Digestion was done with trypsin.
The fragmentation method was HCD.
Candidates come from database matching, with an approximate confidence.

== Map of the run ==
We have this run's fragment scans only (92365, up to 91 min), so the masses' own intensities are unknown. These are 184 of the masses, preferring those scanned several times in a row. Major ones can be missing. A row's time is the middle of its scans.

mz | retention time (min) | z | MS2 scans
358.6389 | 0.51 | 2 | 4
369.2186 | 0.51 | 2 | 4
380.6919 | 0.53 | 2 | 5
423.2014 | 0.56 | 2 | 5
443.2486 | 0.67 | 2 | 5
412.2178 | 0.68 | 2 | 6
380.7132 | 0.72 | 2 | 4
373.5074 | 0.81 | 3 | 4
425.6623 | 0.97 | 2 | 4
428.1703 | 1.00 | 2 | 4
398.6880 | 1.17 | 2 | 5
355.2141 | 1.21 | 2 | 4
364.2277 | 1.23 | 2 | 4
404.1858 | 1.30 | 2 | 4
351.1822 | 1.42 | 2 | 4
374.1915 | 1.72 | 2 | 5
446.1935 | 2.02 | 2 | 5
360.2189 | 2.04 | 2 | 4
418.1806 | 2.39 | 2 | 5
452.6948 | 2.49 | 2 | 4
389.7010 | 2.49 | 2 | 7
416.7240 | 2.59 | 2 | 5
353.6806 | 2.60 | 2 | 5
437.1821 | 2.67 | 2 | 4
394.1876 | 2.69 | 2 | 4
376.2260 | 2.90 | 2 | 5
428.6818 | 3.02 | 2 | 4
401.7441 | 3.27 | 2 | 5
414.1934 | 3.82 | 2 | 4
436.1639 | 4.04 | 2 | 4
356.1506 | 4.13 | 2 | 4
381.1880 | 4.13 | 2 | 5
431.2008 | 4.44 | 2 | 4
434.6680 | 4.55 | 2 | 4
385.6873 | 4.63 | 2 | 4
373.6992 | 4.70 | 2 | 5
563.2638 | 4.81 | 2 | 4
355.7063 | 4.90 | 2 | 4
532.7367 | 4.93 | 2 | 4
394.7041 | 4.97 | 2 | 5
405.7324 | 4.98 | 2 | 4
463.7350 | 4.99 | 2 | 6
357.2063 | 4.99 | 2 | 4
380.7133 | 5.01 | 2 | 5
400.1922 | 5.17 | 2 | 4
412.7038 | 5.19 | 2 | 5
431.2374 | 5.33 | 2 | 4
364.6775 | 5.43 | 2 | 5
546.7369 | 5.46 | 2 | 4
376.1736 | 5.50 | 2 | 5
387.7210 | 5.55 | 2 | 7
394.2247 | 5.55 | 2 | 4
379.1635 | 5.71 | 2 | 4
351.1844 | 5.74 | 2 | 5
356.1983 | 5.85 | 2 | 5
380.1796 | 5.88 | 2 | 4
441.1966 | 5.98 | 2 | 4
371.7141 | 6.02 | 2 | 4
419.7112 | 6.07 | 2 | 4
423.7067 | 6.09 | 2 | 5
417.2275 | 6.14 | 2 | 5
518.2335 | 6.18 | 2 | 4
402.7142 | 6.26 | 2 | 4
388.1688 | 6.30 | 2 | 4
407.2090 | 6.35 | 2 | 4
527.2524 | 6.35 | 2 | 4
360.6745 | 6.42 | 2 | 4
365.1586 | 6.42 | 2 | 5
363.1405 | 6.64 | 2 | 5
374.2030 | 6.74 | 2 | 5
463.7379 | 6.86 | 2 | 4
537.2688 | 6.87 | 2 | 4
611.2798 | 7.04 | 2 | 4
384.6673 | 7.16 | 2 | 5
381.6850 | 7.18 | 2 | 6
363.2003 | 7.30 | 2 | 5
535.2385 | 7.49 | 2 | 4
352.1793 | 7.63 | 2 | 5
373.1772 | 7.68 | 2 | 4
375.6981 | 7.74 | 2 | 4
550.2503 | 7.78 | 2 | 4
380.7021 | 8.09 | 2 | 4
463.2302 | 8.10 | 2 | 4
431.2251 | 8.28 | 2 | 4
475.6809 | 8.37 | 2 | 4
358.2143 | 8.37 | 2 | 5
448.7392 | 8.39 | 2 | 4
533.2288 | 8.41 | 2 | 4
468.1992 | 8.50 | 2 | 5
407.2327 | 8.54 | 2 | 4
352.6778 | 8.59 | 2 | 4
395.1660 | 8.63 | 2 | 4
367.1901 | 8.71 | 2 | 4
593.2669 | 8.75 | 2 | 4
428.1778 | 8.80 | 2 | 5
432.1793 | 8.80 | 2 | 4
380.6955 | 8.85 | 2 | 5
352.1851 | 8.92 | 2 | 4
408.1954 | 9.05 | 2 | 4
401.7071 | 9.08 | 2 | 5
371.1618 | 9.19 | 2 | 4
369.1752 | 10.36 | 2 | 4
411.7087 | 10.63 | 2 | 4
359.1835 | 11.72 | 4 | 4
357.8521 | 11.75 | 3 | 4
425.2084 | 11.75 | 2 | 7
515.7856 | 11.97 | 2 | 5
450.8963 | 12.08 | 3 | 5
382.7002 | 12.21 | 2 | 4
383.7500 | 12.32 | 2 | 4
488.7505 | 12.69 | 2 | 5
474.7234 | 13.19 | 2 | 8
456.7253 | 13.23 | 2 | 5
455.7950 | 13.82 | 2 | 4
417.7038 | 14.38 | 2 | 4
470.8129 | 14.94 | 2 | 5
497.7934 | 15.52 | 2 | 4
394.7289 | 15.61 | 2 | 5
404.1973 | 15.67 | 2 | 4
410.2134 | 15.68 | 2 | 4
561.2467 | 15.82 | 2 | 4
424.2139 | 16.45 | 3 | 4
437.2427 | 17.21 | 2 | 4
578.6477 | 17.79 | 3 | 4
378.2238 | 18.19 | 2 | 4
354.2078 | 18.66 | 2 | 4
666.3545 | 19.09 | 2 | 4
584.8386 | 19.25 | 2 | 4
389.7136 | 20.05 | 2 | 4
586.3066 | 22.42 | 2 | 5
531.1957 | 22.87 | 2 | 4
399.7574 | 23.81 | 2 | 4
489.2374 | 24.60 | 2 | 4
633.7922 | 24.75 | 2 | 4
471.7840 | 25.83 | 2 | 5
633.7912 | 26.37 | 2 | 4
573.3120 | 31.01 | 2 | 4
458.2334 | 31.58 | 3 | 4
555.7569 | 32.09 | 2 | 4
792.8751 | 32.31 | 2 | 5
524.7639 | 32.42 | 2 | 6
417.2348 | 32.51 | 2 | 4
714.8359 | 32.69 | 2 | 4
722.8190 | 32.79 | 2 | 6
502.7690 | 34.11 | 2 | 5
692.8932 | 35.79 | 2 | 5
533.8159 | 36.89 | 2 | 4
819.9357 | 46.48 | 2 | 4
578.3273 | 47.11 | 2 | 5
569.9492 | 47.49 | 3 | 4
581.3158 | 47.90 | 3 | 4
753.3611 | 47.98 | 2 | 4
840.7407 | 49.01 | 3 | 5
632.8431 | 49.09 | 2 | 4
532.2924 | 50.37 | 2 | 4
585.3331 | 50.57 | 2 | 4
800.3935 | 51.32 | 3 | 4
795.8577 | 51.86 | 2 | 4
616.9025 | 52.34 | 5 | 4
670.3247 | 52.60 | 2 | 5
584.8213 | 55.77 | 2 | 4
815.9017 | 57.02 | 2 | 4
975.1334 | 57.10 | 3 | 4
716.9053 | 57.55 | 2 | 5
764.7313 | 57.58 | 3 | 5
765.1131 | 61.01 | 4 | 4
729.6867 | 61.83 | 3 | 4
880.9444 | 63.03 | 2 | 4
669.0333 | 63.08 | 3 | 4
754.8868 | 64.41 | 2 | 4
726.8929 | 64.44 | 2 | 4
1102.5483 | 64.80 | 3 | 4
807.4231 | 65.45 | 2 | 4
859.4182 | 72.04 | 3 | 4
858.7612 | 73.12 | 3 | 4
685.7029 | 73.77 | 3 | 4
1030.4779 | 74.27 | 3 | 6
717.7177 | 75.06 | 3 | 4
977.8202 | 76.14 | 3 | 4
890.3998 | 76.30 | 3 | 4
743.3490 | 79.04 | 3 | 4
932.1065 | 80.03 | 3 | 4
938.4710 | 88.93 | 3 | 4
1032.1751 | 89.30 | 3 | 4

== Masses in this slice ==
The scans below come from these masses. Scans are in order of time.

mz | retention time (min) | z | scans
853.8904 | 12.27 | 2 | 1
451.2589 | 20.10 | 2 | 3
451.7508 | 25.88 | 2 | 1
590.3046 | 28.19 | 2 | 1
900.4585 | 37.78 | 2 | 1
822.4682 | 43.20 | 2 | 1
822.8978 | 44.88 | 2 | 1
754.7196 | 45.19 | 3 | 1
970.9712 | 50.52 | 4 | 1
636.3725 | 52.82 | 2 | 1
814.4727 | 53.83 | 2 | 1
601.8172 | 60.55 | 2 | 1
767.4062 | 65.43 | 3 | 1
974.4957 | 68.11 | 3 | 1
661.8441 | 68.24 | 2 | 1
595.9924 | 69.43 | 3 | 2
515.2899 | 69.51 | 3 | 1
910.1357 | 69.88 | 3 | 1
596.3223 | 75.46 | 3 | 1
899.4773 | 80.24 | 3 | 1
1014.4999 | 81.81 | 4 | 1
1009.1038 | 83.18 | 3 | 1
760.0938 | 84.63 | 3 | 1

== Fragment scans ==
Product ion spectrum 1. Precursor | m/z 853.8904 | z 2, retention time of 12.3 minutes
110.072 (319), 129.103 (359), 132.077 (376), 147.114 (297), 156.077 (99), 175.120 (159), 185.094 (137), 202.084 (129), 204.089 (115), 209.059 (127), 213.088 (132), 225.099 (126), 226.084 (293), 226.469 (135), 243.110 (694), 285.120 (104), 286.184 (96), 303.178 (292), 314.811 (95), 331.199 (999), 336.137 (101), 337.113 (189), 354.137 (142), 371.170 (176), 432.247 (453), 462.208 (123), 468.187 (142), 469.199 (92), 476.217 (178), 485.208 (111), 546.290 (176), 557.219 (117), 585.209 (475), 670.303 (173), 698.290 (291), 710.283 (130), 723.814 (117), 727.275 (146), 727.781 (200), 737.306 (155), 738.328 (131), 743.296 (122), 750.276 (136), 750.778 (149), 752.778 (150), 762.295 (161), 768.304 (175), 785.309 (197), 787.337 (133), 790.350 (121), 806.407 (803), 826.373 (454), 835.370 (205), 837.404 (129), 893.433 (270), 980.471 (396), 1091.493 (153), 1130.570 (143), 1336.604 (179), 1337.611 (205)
Putative peptide: NQQNNQSSPYNTPSK, probability 99%
Ions assigned: y1 (147.114); y3 (331.199); y4 (432.247); y5 (546.290); y7 (806.407); y8 (893.433); y9 (980.471); b2 (243.110); b3 (371.170); b4 (485.208); y1-H2O (129.103); b2-H2O (225.099); b2-NH3 (226.084); b4-NH3 (468.187); b6-NH3 (710.283); internal SP (185.094); internal PYNT (476.217)

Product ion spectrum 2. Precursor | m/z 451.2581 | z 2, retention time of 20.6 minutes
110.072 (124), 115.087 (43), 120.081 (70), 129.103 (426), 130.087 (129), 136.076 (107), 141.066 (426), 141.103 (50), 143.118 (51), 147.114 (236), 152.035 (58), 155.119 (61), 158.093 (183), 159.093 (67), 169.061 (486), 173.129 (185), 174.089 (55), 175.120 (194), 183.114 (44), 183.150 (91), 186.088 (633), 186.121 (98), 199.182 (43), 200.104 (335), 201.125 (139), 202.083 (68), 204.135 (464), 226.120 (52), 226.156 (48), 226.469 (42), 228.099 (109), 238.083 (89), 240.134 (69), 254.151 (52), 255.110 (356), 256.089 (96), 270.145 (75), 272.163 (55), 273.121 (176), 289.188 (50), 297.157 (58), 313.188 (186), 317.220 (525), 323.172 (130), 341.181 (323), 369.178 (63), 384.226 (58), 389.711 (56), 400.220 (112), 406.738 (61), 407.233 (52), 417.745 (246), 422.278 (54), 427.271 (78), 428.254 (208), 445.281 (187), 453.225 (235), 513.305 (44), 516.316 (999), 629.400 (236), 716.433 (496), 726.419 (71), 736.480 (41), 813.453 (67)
Putative peptide: ANSLAQLGK, probability 99%
Ions assigned: y1 (147.114); y2 (204.135); y3 (317.220); y4 (445.281); y5 (516.316); y6 (629.400); y7 (716.433); b2 (186.088); b3 (273.121); y1-H2O (129.103); y1-NH3 (130.087); y4-H2O (427.271); y4-NH3 (428.254); y8-NH3 (813.453); y8-H2O^2 (406.738); y8-NH3^2 (407.233); b2-NH3 (169.061); b3-H2O (255.110); b4-NH3 (369.178); a2 (158.093); internal SL-CO (173.129); internal NS-CO (174.089); internal SL-H2O (183.114); internal AQ (200.104); internal SL (201.125); internal NS (202.083); internal SLA-H2O (254.151); internal SLA (272.163); internal LAQ (313.188); internal SLAQ (400.220)

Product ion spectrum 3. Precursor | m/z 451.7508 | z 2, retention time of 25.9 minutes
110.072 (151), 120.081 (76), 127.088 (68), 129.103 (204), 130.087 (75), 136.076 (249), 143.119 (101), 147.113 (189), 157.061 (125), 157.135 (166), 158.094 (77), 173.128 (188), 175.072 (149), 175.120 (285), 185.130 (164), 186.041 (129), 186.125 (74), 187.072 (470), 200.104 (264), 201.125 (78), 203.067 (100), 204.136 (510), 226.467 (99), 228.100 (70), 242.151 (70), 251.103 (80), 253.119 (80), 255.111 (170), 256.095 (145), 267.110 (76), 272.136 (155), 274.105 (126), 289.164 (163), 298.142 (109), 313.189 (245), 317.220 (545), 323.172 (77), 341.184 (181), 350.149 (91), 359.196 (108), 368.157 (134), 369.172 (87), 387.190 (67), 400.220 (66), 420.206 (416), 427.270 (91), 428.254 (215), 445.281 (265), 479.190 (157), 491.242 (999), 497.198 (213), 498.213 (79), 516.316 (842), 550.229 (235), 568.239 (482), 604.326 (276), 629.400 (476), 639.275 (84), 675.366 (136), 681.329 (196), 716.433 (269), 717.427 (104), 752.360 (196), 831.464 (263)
Relative to scan 2, this peptide measures about 0.99 Da heavier. Recurring here: that scan's y1, y2, y3, y4, y5, y6 and y7. Shifted by that mass: scan 2's b2 to 187.072, b3 to 274.105.
Putative peptide: AN[+0.9840]SLAQLGK, probability 99%
Ions assigned: y1 (147.113); y2 (204.136); y3 (317.220); y4 (445.281); y5 (516.316); y6 (629.400); y7 (716.433); y8 (831.464); b2 (187.072); b3 (274.105); b4 (387.190); y1-H2O (129.103); y1-NH3 (130.087); y2-H2O (186.125); y4-H2O (427.270); y4-NH3 (428.254); b3-H2O (256.095); a4 (359.196); internal LAQ (313.189); internal SLAQ (400.220)

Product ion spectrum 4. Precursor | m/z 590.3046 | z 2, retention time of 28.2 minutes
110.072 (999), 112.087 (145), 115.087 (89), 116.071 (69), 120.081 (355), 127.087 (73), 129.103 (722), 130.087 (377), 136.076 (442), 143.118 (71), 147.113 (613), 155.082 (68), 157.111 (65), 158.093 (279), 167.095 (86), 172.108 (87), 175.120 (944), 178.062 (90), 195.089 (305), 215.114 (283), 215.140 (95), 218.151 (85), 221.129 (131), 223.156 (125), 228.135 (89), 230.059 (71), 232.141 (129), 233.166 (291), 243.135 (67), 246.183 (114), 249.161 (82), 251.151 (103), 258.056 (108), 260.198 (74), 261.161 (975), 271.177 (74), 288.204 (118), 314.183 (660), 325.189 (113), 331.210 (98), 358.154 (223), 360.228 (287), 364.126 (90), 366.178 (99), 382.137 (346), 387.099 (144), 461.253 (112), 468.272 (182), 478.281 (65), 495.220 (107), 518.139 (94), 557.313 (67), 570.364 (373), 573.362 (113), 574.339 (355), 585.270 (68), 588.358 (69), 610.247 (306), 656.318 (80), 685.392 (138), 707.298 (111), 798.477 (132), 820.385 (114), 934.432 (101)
Putative peptide: DEHLDPINVK, probability 99%
Ions assigned: y1 (147.113); y2 (246.183); y3 (360.228); y5 (570.364); y6 (685.392); y7 (798.477); y8^2 (468.272); b3 (382.137); b4 (495.220); b5 (610.247); b6 (707.298); b7 (820.385); b8 (934.432); y1-H2O (129.103); y1-NH3 (130.087); b3-H2O (364.126); internal PIN (325.189); internal HLD (366.178); immonium H (110.072)

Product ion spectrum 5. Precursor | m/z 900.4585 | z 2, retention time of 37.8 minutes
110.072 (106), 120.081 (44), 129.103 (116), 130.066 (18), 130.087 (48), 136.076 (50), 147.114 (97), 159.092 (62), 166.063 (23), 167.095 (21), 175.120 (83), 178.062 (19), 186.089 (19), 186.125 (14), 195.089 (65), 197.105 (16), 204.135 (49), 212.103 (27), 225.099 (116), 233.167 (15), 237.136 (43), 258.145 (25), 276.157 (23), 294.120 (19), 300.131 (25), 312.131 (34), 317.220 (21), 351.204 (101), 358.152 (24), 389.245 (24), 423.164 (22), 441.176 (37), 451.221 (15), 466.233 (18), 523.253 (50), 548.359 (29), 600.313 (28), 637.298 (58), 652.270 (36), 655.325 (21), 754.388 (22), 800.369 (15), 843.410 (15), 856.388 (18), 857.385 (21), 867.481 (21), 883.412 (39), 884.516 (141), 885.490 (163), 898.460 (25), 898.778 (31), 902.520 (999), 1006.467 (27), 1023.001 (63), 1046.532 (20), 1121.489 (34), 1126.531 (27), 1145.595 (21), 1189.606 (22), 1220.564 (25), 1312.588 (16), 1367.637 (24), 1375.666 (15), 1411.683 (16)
Putative peptide: FLEHQVSNNGWVIEK, probability 99%
Ions assigned: y1 (147.114); y2 (276.157); y3 (389.245); y9 (1046.532); y10 (1145.595); b5 (655.325); b6 (754.388); b10 (1126.531); b12 (1411.683); y1-H2O (129.103); y1-NH3 (130.087); y2-H2O (258.145); a2 (233.167); immonium H (110.072); immonium F (120.081); immonium W (159.092)
Probable co-eluting peptide: SHSEPNPPEFGAAADGDADRNMILGK (3+), giving y2 (204.135); b2 (225.099); b3 (312.131); y3 (317.220); b4 (441.176); b6 (652.270); y11 (1189.606); y13 (1375.666)

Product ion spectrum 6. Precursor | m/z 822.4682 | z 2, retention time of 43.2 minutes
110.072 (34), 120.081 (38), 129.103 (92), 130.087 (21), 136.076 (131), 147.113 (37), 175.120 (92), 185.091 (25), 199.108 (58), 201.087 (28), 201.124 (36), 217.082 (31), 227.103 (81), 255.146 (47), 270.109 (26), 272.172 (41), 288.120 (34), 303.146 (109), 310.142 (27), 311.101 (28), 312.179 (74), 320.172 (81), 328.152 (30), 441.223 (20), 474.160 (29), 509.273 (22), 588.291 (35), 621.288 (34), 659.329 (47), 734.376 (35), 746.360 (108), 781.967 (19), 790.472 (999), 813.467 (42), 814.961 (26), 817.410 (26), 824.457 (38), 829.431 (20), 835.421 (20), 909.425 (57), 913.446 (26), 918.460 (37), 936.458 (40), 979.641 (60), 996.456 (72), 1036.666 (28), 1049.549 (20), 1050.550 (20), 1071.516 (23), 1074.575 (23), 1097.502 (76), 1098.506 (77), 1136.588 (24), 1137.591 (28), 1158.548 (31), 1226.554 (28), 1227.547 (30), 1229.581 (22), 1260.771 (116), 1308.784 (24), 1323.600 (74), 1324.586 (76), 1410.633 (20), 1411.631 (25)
Putative peptide: YRPTM[+15.9949]PVLSVVIPR, probability 90%
Ions assigned: y1 (175.120); y2 (272.172); y9 (979.641); b2 (320.172); y2-NH3 (255.146); y12-CH4SO (1260.771); b2-NH3 (303.146); precursor-CH4SO^2 (790.472); precursor-H2O^2 (813.467); immonium Y (136.076)

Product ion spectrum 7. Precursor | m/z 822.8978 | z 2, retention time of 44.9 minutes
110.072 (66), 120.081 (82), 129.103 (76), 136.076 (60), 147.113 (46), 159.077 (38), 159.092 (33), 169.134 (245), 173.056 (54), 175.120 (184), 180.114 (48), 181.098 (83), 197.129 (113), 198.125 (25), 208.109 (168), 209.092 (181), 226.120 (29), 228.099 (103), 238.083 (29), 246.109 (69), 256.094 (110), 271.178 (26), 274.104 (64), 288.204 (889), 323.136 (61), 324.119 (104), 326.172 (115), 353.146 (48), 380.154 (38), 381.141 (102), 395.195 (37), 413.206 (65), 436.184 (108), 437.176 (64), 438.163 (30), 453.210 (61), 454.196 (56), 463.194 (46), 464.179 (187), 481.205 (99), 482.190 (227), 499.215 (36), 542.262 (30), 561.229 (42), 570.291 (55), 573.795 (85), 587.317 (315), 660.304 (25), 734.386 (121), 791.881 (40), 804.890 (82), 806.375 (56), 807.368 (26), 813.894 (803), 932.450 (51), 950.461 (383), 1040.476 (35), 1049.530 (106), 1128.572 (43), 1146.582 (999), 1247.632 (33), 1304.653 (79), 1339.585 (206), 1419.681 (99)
Putative peptide: QPDGTPVESFPSDLR, probability 99%
Ions assigned: y1 (175.120); y2 (288.204); y5 (587.317); y6 (734.386); y8 (950.461); y9 (1049.530); y10 (1146.582); y10^2 (573.795); y11 (1247.632); y12 (1304.653); y13 (1419.681); b2 (226.120); b5 (499.215); y2-NH3 (271.178); y5-NH3 (570.291); y8-H2O (932.450); y10-H2O (1128.572); b2-H2O (208.109); b2-NH3 (209.092); b3-H2O (323.136); b3-NH3 (324.119); b4-H2O (380.154); b4-NH3 (381.141); b5-H2O (481.205); b5-NH3 (482.190); b8-H2O (806.375); b10-H2O (1040.476); b13-H2O (1339.585); a2 (198.125); precursor-H2O^2 (813.894); internal GT (159.077); internal PV-CO (169.134); internal DG (173.056); internal PV (197.129); internal DGT-H2O (256.094); internal DGT (274.104); internal PVE (326.172); internal PVES (413.206); immonium F (120.081)

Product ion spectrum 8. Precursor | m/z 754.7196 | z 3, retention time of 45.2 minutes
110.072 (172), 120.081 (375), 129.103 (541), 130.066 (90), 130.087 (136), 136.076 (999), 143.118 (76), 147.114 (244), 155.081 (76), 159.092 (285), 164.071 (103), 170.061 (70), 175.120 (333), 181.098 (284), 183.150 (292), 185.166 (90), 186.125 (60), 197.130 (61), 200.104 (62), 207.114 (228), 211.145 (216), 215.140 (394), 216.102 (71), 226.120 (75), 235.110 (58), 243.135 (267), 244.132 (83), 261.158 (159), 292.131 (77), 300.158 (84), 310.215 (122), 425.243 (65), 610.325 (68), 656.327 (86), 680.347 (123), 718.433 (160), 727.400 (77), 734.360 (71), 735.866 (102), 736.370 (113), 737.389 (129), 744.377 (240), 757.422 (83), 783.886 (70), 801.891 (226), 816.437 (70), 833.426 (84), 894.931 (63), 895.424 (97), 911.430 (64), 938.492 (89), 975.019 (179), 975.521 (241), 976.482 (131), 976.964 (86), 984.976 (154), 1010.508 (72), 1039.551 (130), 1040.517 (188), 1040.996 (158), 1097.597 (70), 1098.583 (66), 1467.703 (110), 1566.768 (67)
Putative peptide: LEGSPIVVAQNDKFDASMVNK, probability 90%
Ions assigned: y1 (147.114); y2 (261.158); y8 (911.430); y13 (1467.703); y13^2 (734.360); y14 (1566.768); y14^2 (783.886); y15^2 (833.426); y17^2 (938.492); y19^2 (1010.508); b2 (243.135); b3 (300.158); y1-H2O (129.103); y1-NH3 (130.087); y2-NH3 (244.132); a2 (215.140); internal PIV (310.215); immonium F (120.081)

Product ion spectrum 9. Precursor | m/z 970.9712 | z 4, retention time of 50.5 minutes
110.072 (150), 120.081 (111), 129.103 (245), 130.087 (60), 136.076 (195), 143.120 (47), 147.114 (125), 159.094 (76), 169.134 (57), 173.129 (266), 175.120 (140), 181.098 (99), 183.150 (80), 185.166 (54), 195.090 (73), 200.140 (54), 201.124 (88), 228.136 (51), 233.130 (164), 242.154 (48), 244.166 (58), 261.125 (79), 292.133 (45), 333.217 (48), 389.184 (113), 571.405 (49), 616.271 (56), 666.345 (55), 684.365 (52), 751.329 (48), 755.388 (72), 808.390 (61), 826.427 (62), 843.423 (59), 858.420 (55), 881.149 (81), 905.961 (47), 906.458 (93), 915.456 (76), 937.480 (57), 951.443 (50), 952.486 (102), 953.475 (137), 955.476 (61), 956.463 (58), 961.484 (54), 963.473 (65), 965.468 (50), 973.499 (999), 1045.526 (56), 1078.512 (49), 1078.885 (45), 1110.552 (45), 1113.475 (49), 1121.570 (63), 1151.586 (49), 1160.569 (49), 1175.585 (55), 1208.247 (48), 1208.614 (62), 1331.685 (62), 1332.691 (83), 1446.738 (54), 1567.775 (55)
Putative peptide: unknown

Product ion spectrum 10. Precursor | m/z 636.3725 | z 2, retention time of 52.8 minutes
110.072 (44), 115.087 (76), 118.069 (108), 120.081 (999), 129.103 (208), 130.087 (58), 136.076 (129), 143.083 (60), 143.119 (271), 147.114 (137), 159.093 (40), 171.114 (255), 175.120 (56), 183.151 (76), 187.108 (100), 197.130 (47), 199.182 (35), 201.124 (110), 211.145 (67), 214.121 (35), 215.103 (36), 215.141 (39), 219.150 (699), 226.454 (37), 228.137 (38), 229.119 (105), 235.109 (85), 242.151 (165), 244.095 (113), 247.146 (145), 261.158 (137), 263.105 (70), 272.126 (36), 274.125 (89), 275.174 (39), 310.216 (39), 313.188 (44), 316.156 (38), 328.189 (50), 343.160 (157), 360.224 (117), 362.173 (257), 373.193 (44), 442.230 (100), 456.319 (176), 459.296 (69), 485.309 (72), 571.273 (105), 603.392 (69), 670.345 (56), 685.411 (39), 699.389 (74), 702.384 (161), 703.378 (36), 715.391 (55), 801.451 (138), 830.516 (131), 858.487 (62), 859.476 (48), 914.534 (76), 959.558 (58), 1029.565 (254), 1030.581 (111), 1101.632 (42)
Putative peptide: AVAAEGGIFPLVK, probability 99%
Ions assigned: y1 (147.114); y4 (456.319); y5 (603.392); y8 (830.516); y9 (959.558); y10 (1030.581); y11 (1101.632); b2 (171.114); b3 (242.151); b4 (313.188); b5 (442.230); y1-H2O (129.103); y1-NH3 (130.087); a2 (143.119); internal GGI (228.137); internal EGG (244.095); internal AAE (272.126); internal PLV (310.216); immonium F (120.081)

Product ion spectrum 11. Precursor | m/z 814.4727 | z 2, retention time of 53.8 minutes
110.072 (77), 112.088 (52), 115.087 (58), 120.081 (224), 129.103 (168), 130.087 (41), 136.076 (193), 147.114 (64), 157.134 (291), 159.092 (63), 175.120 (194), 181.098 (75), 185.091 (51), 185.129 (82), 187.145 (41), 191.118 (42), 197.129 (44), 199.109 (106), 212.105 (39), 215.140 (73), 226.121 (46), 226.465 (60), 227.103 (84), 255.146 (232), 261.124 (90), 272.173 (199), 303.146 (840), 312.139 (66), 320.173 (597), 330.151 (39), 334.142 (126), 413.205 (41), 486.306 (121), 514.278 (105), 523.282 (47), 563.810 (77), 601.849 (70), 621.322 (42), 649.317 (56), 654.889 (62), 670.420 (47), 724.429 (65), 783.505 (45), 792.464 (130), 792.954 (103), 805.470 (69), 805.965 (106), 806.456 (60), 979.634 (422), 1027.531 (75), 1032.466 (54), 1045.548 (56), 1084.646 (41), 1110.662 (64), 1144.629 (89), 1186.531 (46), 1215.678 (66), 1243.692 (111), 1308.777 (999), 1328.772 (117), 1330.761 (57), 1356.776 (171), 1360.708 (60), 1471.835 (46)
Compared with scan 6, this peptide measures about 15.99 Da lighter. Recurring here: that scan's b2, y1, y2 and y9.
Putative peptide: YRPTMPVLSVVIPR, probability 99%
Ions assigned: y1 (175.120); y2 (272.173); y6 (670.420); y7 (783.505); y9 (979.634); y10 (1110.662); y12 (1308.777); y12^2 (654.889); b2 (320.173); b5 (649.317); b9 (1045.548); b9^2 (523.282); b10 (1144.629); b11 (1243.692); b12 (1356.776); y2-NH3 (255.146); y13-NH3^2 (724.429); b2-NH3 (303.146); b9-H2O (1027.531); b9-H2O^2 (514.278); b10-H2O^2 (563.810); a5 (621.322); a12 (1328.772); precursor-H2O^2 (805.470); precursor-NH3^2 (805.965); internal PT-H2O (181.098); internal PV (197.129); internal PT (199.109); internal PTM-H2O (312.139); internal PTM (330.151); immonium R-NH3 (112.088); immonium Y (136.076)

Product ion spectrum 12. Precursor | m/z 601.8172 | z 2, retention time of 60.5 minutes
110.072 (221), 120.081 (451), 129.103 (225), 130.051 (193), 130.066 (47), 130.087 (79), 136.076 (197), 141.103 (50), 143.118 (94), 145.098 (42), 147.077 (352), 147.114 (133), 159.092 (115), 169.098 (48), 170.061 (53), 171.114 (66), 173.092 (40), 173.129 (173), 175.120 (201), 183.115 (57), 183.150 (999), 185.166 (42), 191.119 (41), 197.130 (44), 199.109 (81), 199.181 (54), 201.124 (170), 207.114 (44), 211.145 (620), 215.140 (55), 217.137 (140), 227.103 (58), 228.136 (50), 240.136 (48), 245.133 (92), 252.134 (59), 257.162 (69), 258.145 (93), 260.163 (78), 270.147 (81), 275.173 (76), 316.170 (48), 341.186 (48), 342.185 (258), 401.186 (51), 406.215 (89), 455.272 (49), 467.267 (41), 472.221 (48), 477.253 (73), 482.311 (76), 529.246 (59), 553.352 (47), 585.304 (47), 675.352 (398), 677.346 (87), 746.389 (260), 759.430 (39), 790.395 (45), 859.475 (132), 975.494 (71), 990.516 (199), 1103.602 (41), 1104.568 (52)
Putative peptide: PIM[+15.9949]VAPTAMQK, probability 99%
Ions assigned: y1 (147.114); y2 (275.173); y3 (406.215); y4 (477.253); y6 (675.352); y7 (746.389); b2 (211.145); y1-H2O (129.103); y1-NH3 (130.087); y2-H2O (257.162); y2-NH3 (258.145); a2 (183.150); internal APT-H2O (252.134); internal APT (270.147); internal APTA (341.186); internal PTAM (401.186); internal PTAMQ (529.246)

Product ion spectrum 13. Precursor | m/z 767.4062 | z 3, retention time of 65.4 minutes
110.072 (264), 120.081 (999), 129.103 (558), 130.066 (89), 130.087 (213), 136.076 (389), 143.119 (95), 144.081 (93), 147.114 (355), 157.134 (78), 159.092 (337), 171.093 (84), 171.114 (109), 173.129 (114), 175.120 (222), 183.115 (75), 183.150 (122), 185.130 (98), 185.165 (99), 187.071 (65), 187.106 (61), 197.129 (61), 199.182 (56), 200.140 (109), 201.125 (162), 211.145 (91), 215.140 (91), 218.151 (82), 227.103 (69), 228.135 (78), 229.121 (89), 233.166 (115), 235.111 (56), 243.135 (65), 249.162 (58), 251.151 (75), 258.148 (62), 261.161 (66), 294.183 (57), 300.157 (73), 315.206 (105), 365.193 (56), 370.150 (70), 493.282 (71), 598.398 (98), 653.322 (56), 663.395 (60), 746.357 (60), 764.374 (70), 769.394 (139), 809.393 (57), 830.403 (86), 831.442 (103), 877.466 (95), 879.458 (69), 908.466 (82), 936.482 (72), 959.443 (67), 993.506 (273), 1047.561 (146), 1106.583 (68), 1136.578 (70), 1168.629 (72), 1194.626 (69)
Putative peptide: IHNPNSTLLGFLGGSEGLFAQK, probability 99%
Ions assigned: y1 (147.114); y4 (493.282); y6 (663.395); y8 (879.458); y9 (936.482); y10 (993.506); y11 (1106.583); b2 (251.151); b3 (365.193); b7 (764.374); b8 (877.466); b10 (1047.561); b11 (1194.626); y1-H2O (129.103); y1-NH3 (130.087); y2-NH3 (258.148); b7-H2O (746.357); internal LGG (228.135); internal EGL (300.157); immonium H (110.072); immonium F (120.081)

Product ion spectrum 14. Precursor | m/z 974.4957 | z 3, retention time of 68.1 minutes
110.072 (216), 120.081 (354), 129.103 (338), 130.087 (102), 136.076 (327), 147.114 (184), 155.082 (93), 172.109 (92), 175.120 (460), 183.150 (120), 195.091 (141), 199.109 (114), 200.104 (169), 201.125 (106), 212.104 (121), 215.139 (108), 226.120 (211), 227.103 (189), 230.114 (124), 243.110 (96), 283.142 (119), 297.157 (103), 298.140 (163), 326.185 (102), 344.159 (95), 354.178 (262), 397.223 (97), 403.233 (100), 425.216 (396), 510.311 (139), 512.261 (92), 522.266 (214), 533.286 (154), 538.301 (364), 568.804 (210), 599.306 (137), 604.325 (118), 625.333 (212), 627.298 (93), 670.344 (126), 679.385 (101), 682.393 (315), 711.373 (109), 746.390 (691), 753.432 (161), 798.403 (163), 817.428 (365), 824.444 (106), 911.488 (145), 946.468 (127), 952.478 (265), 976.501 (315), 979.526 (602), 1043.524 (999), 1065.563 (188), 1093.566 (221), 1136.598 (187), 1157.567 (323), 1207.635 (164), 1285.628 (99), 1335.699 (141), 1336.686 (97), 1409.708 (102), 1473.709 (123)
Putative peptide: AGPGAAISPSE[+14.0157]LAAQLSTQNPEAPVM[+15.9949]LDR, probability 80%
Ions assigned: y1 (175.120); y3 (403.233); y6 (746.390); y7 (817.428); y8 (946.468); y9 (1043.524); y9^2 (522.266); y10 (1157.567); y11 (1285.628); y13 (1473.709); b3 (226.120); b4 (283.142); b5 (354.178); b6 (425.216); b7 (538.301); b8 (625.333); b11 (952.478); b12 (1065.563); b13 (1136.598); b14 (1207.635); b15 (1335.699); y6-CH4SO (682.393); y7-CH4SO (753.432); y9-CH4SO (979.526); y10-CH4SO (1093.566); y13-CH4SO (1409.708); y18-H2O^2 (976.501); a5 (326.185); a6 (397.223); internal GP (155.082); internal AQ-CO (172.109); internal PE-CO (199.109); internal AQ (200.104); internal IS (201.125); internal NP (212.104); internal PE (227.103); internal TQ (230.114); internal QN (243.110); internal PGAA (297.157); internal PEA (298.140); internal TQN (344.159)

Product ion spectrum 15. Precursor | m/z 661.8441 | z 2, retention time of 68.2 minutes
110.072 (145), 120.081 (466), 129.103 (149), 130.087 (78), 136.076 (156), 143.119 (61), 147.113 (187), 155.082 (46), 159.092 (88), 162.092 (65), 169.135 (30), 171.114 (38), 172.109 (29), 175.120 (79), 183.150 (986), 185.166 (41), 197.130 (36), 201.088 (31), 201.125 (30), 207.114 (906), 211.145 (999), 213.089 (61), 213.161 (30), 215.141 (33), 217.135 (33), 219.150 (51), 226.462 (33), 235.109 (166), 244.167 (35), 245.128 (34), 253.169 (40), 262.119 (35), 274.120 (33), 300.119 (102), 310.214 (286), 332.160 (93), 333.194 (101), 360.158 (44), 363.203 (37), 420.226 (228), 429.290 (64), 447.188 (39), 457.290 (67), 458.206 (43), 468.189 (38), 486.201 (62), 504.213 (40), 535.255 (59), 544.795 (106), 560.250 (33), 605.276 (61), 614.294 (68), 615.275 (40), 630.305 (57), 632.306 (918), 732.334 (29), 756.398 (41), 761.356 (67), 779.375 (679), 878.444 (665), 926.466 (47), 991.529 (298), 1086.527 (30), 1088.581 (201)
Putative peptide: SFPLVFPDSWK, probability 99%
Ions assigned: y1 (147.113); y2 (333.194); y3 (420.226); y4 (535.255); y5 (632.306); y6 (779.375); y7 (878.444); y8 (991.529); y9 (1088.581); y9^2 (544.795); b2 (235.109); b3 (332.160); y1-H2O (129.103); y1-NH3 (130.087); y5-H2O (614.294); y5-NH3 (615.275); a2 (207.114); internal PL-CO (183.150); internal LV-CO (185.166); internal PL (211.145); internal PD (213.089); internal LV (213.161); internal FP-CO (217.135); internal FP (245.128); internal SW (274.120); internal PDS (300.119); internal PLV (310.214); internal FPD (360.158); internal FPDS (447.188); internal PDSW (486.201); immonium F (120.081); immonium W (159.092)

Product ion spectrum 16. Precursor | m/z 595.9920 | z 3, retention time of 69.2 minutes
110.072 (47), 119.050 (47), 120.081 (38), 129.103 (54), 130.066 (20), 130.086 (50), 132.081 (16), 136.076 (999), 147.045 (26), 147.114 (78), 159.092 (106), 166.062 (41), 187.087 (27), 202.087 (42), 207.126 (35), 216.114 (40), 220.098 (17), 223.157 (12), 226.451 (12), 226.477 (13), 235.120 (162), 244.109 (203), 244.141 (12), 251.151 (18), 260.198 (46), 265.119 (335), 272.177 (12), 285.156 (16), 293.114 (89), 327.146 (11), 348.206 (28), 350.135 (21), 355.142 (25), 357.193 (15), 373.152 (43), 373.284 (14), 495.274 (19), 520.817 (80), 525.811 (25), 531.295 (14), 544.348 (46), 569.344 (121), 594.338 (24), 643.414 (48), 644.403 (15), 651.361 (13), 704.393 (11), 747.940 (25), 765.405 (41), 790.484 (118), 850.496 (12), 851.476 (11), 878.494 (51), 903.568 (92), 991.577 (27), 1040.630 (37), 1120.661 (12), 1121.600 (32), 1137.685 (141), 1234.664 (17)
Putative peptide: YEGWLPHLFVGNLLK, probability 99%
Ions assigned: y1 (147.114); y2 (260.198); y3 (373.284); y5 (544.348); y6 (643.414); y7 (790.484); y8 (903.568); y9 (1040.630); y9^2 (520.817); y10 (1137.685); y10^2 (569.344); b2 (293.114); b3 (350.135); y1-H2O (129.103); y1-NH3 (130.086); y10-NH3 (1120.661); a2 (265.119); internal PH-CO (207.126); internal GW-CO (216.114); internal HL-CO (223.157); internal PH (235.120); internal GW (244.109); internal HL (251.151); internal GNL (285.156); internal LPH (348.206); internal EGW-H2O (355.142); internal GWL (357.193); internal EGW (373.152); internal PHLF (495.274); internal PHLFV (594.338); internal PHLFVG (651.361); immonium H (110.072); immonium F (120.081); immonium Y (136.076); immonium W (159.092)

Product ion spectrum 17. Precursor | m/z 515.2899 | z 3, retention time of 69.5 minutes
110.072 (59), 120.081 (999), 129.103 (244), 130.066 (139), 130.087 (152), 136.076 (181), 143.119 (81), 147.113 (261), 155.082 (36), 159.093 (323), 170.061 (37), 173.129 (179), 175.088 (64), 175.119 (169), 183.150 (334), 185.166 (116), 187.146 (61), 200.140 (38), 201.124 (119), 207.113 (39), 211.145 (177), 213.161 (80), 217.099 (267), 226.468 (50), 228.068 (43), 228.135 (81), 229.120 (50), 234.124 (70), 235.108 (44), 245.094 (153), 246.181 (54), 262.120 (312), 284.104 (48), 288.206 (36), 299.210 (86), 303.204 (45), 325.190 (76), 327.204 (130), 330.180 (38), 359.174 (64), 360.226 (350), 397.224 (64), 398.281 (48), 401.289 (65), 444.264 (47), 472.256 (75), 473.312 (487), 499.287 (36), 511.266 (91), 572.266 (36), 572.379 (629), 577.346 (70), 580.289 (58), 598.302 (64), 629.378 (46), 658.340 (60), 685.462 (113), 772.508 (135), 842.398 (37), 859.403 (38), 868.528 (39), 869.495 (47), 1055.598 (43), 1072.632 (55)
Putative peptide: FNPLWNSLVLGGVK, probability 90%
Ions assigned: y1 (147.113); y2 (246.181); y3 (303.204); y4 (360.226); y5 (473.312); y6 (572.379); y7 (685.462); y8 (772.508); y10 (1072.632); b2 (262.120); b3 (359.174); b4 (472.256); b5 (658.340); b7 (859.403); y1-H2O (129.103); y1-NH3 (130.087); y9-H2O (868.528); y10-NH3 (1055.598); b2-NH3 (245.094); b7-NH3 (842.398); a2 (234.124); a4 (444.264); internal SL-CO (173.129); internal PL-CO (183.150); internal LV-CO (185.166); internal SL (201.124); internal PL (211.145); internal LV (213.161); internal LGG (228.135); internal NPL (325.190); internal VLGG (327.204); internal PLW (397.224); internal NPLW (511.266); internal PLWNS (598.302); immonium F (120.081); immonium W (159.093)

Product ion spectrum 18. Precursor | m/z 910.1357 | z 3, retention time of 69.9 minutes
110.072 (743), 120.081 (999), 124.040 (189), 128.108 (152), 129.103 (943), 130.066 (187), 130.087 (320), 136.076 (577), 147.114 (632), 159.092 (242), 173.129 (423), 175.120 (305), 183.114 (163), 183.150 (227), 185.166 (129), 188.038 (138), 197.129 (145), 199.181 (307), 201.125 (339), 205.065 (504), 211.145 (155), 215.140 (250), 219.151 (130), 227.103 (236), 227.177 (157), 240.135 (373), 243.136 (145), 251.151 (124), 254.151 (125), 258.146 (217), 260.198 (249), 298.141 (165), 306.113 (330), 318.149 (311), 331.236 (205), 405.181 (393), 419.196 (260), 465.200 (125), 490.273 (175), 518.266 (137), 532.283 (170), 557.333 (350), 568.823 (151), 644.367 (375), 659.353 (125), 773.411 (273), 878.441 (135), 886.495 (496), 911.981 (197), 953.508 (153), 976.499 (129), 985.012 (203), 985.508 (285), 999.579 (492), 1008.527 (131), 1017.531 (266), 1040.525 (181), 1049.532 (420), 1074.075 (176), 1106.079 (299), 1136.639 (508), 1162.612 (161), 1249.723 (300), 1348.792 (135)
Putative peptide: VTGM[+15.9949]LLEM[+15.9949]DQTEVLHLLESPEALK, probability 90%
Ions assigned: y1 (147.114); y2 (260.198); y3 (331.236); y5 (557.333); y6 (644.367); y7 (773.411); y8 (886.495); y9 (999.579); y10 (1136.639); y10^2 (568.823); y11 (1249.723); y12 (1348.792); y17^2 (985.012); y18^2 (1049.532); y19^2 (1106.079); y20^2 (1162.612); b2 (201.125); b3 (258.146); b4 (405.181); b5 (518.266); y1-H2O (129.103); y1-NH3 (130.087); y17-NH3^2 (976.499); y18-CH4SO^2 (1017.531); y18-H2O^2 (1040.525); y19-CH4SO^2 (1074.075); b2-H2O (183.114); b3-H2O (240.135); a2 (173.129); a5 (490.273); internal LL-CO (199.181); internal GM[+15.9949] (205.065); internal LE-CO (215.140); internal PE (227.103); internal LL (227.177); internal LE (243.136); internal LH (251.151); internal PEA (298.141); internal TGM[+15.9949] (306.113); internal GM[+15.9949]L (318.149); internal TGM[+15.9949]L (419.196); immonium H (110.072); y17^2 13C (985.508)

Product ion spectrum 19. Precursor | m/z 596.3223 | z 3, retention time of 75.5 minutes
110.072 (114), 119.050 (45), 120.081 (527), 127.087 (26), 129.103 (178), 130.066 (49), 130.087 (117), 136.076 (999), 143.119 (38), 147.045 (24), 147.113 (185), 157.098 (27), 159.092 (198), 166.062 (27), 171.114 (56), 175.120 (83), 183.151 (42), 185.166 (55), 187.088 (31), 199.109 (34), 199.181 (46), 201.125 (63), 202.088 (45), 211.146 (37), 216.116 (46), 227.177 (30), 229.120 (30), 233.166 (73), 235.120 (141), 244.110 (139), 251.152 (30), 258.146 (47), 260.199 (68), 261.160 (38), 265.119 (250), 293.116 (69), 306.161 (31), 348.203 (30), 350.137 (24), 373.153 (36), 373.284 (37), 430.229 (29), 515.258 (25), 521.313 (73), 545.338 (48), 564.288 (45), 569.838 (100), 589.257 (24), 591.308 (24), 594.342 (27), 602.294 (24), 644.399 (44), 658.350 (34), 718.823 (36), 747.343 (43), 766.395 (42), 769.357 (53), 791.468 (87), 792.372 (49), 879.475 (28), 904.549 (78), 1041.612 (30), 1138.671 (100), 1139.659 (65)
Compared with scan 16, the neutral mass is about 0.99 Da heavier. Recurring here: scan 16's b2, b3, y1, y2 and y3. Shifted by that mass: that scan's y5 to 545.338, y6 to 644.399, y7 to 791.468, y8 to 904.549, y9 to 1041.612.
Putative peptide: YEGWLPHLFVGN[+0.9840]LLK, probability 95%
Ions assigned: y1 (147.113); y2 (260.199); y3 (373.284); y5 (545.338); y6 (644.399); y7 (791.468); y8 (904.549); y9 (1041.612); y9^2 (521.313); y10 (1138.671); y10^2 (569.838); b2 (293.116); b3 (350.137); y1-H2O (129.103); y1-NH3 (130.087); a2 (265.119); internal VG (157.098); internal LP-CO (183.151); internal LL-CO (199.181); internal N[+0.9840]L-CO (201.125); internal LP (211.146); internal GW-CO (216.116); internal LL (227.177); internal N[+0.9840]L (229.120); internal LF-CO (233.166); internal PH (235.120); internal GW (244.110); internal HL (251.152); internal LF (261.160); internal LPH (348.203); internal EGW (373.153); internal PHLFV (594.342); immonium H (110.072); immonium F (120.081); immonium Y (136.076); immonium W (159.092)

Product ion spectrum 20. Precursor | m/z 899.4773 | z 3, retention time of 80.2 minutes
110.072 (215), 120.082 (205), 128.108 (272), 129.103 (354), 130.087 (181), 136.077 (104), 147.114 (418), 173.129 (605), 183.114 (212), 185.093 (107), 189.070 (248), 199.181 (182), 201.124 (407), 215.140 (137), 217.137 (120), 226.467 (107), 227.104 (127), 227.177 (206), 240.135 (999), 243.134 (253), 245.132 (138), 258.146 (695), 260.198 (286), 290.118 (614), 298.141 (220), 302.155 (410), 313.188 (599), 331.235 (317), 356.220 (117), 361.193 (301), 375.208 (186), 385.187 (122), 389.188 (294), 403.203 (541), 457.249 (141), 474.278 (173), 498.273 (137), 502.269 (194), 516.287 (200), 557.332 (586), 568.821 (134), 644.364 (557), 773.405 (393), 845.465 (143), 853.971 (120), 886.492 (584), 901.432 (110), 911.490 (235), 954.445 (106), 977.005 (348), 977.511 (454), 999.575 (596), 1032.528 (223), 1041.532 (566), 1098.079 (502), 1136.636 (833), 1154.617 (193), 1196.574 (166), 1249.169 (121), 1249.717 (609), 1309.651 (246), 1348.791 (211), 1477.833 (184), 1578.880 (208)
Against scan 18, this peptide measures about 31.98 Da lighter. Shared peaks include scan 18's y6, y7, y8, y9, y10, y10^2, y11 and y12.
Putative peptide: VTGMLLEMDQTEVLHLLESPEALK, probability 90%
Ions assigned: y1 (147.114); y2 (260.198); y3 (331.235); y5 (557.332); y6 (644.364); y7 (773.405); y8 (886.492); y9 (999.575); y10 (1136.636); y10^2 (568.821); y11 (1249.717); y12 (1348.791); y13 (1477.833); y14 (1578.880); y15^2 (853.971); y16^2 (911.490); y17^2 (977.005); y18^2 (1041.532); y19^2 (1098.079); y20^2 (1154.617); b2 (201.124); b3 (258.146); b4 (389.188); b5 (502.269); y1-H2O (129.103); y1-NH3 (130.087); y15-NH3^2 (845.465); y18-H2O^2 (1032.528); b2-H2O (183.114); b3-H2O (240.135); a2 (173.129); a4 (361.193); a5 (474.278); internal SP (185.093); internal GM (189.070); internal LL-CO (199.181); internal LE-CO (215.140); internal ML-CO (217.137); internal PE (227.104); internal LL (227.177); internal LE (243.134); internal ML (245.132); internal TGM (290.118); internal PEA (298.141); internal GML (302.155); internal LLE (356.220); internal TGML (403.203); immonium H (110.072); y17^2 13C (977.511)

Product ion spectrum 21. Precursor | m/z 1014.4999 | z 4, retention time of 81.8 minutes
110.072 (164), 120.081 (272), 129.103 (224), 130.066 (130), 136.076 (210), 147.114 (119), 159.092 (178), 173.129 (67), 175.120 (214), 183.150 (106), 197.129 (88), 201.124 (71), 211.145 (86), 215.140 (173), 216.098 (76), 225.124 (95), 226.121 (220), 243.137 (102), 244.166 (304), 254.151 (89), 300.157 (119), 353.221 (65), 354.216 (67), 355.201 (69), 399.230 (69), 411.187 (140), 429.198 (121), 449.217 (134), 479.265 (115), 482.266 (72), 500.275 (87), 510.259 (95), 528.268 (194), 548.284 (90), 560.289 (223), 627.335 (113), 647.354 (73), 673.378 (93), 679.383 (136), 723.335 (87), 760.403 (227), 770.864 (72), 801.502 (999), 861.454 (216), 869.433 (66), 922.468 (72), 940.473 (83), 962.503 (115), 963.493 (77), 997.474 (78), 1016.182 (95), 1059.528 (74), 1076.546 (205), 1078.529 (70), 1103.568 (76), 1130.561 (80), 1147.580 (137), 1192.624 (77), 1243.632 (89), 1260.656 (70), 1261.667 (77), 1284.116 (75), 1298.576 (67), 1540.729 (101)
Putative peptide: ELADVVGGQALSLDELSNFHPENDMILANTTSIGMQPK, probability 90%
Ions assigned: y1 (147.114); y2 (244.166); y5 (560.289); y6 (673.378); y7 (760.403); y8 (861.454); y9 (962.503); y10 (1076.546); y11 (1147.580); y12 (1260.656); b2 (243.137); b4 (429.198); b5 (528.268); b6 (627.335); b9 (869.433); b10 (940.473); y1-H2O (129.103); y3-H2O (354.216); y3-NH3 (355.201); y10-NH3 (1059.528); y11-NH3 (1130.561); y12-NH3 (1243.632); b2-H2O (225.124); b4-H2O (411.187); b5-H2O (510.259); b10-H2O (922.468); a2 (215.140); a5 (500.275); internal LS-CO (173.129); internal LS (201.124); internal NT (216.098); internal QP (226.121); internal LAD (300.157); immonium H (110.072); immonium F (120.081); y12 13C (1261.667)

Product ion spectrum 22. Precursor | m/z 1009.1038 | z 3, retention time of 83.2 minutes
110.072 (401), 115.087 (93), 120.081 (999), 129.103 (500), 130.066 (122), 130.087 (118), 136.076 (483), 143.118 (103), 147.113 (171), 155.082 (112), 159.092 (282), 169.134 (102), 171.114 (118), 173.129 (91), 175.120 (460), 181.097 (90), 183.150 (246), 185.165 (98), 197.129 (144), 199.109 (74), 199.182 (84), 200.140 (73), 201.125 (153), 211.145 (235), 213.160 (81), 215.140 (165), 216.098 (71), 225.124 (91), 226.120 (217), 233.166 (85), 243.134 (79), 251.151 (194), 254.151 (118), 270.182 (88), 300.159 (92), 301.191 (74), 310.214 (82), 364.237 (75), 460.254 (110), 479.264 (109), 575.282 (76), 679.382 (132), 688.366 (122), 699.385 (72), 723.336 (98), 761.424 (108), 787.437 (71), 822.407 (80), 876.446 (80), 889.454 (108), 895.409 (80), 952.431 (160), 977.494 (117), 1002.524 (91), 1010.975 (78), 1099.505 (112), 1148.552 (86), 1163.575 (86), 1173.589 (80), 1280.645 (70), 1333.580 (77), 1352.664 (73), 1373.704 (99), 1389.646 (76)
Putative peptide: GHDGEN[+0.9840]EDDLFEFKTDEEQVIDGLDR isolated at M+2, probability 75% / GHDGENEDDLFEFKTDEEQVIDGLDR isolated at M+3, probability 10%
The extra dalton could be deamidation or an isotope peak.
Ions assigned for the leading candidate: y1 (175.120); y4 (460.254); y5 (575.282); y6 (688.366); y7 (787.437); y10 (1173.589); y12 (1389.646); immonium H (110.072); immonium F (120.081)

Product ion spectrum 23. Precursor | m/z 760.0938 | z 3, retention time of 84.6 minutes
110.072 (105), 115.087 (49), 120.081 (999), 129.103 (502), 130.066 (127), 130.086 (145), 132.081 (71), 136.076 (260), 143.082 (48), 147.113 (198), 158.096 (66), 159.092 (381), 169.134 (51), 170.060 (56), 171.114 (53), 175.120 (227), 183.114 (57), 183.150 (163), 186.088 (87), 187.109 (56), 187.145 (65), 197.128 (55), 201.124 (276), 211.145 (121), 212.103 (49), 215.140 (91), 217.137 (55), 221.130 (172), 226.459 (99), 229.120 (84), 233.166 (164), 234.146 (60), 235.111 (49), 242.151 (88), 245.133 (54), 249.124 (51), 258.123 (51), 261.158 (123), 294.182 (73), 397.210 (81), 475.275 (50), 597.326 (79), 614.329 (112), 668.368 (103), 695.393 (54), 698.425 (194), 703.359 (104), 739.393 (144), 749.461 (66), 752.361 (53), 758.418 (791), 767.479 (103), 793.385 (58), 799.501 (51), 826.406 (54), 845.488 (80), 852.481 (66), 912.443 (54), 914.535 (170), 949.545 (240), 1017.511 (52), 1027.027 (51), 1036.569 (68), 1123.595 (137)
Putative peptide: DLKPLLSFLQSSPLAASLYSK, probability 99%
Ions assigned: y1 (147.113); y2 (234.146); y3 (397.210); y5 (597.326); y6 (668.368); y7 (739.393); y8 (852.481); y9 (949.545); y9^2 (475.275); y10 (1036.569); y11 (1123.595); b2 (229.120); b7 (767.479); b8 (914.535); y1-H2O (129.103); y1-NH3 (130.086); b7-H2O (749.461); a2 (201.124); immonium F (120.081); immonium Y (136.076)

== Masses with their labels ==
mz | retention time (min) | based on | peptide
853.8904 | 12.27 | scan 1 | NQQNNQSSPYNTPSK
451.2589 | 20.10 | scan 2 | ANSLAQLGK
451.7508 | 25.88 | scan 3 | AN[+0.9840]SLAQLGK
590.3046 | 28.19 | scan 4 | DEHLDPINVK
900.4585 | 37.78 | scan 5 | FLEHQVSNNGWVIEK
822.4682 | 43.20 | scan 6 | YRPTM[+15.9949]PVLSVVIPR
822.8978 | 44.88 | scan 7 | QPDGTPVESFPSDLR
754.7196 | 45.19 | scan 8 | LEGSPIVVAQNDKFDASMVNK
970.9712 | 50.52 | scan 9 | no label
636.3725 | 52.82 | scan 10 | AVAAEGGIFPLVK
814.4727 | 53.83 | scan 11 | YRPTMPVLSVVIPR
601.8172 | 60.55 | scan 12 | PIM[+15.9949]VAPTAMQK
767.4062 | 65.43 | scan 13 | IHNPNSTLLGFLGGSEGLFAQK
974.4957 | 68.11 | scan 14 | AGPGAAISPSE[+14.0157]LAAQLSTQNPEAPVM[+15.9949]LDR (uncertain)
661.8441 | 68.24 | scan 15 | SFPLVFPDSWK
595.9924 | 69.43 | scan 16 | YEGWLPHLFVGNLLK
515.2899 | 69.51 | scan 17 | FNPLWNSLVLGGVK
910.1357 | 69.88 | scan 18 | VTGM[+15.9949]LLEM[+15.9949]DQTEVLHLLESPEALK
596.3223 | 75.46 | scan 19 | YEGWLPHLFVGN[+0.9840]LLK
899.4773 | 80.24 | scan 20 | VTGMLLEMDQTEVLHLLESPEALK
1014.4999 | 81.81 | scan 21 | ELADVVGGQALSLDELSNFHPENDMILANTTSIGMQPK
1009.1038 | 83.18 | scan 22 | GHDGEN[+0.9840]EDDLFEFKTDEEQVIDGLDR isolated at M+2 (uncertain)
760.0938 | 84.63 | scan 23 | DLKPLLSFLQSSPLAASLYSK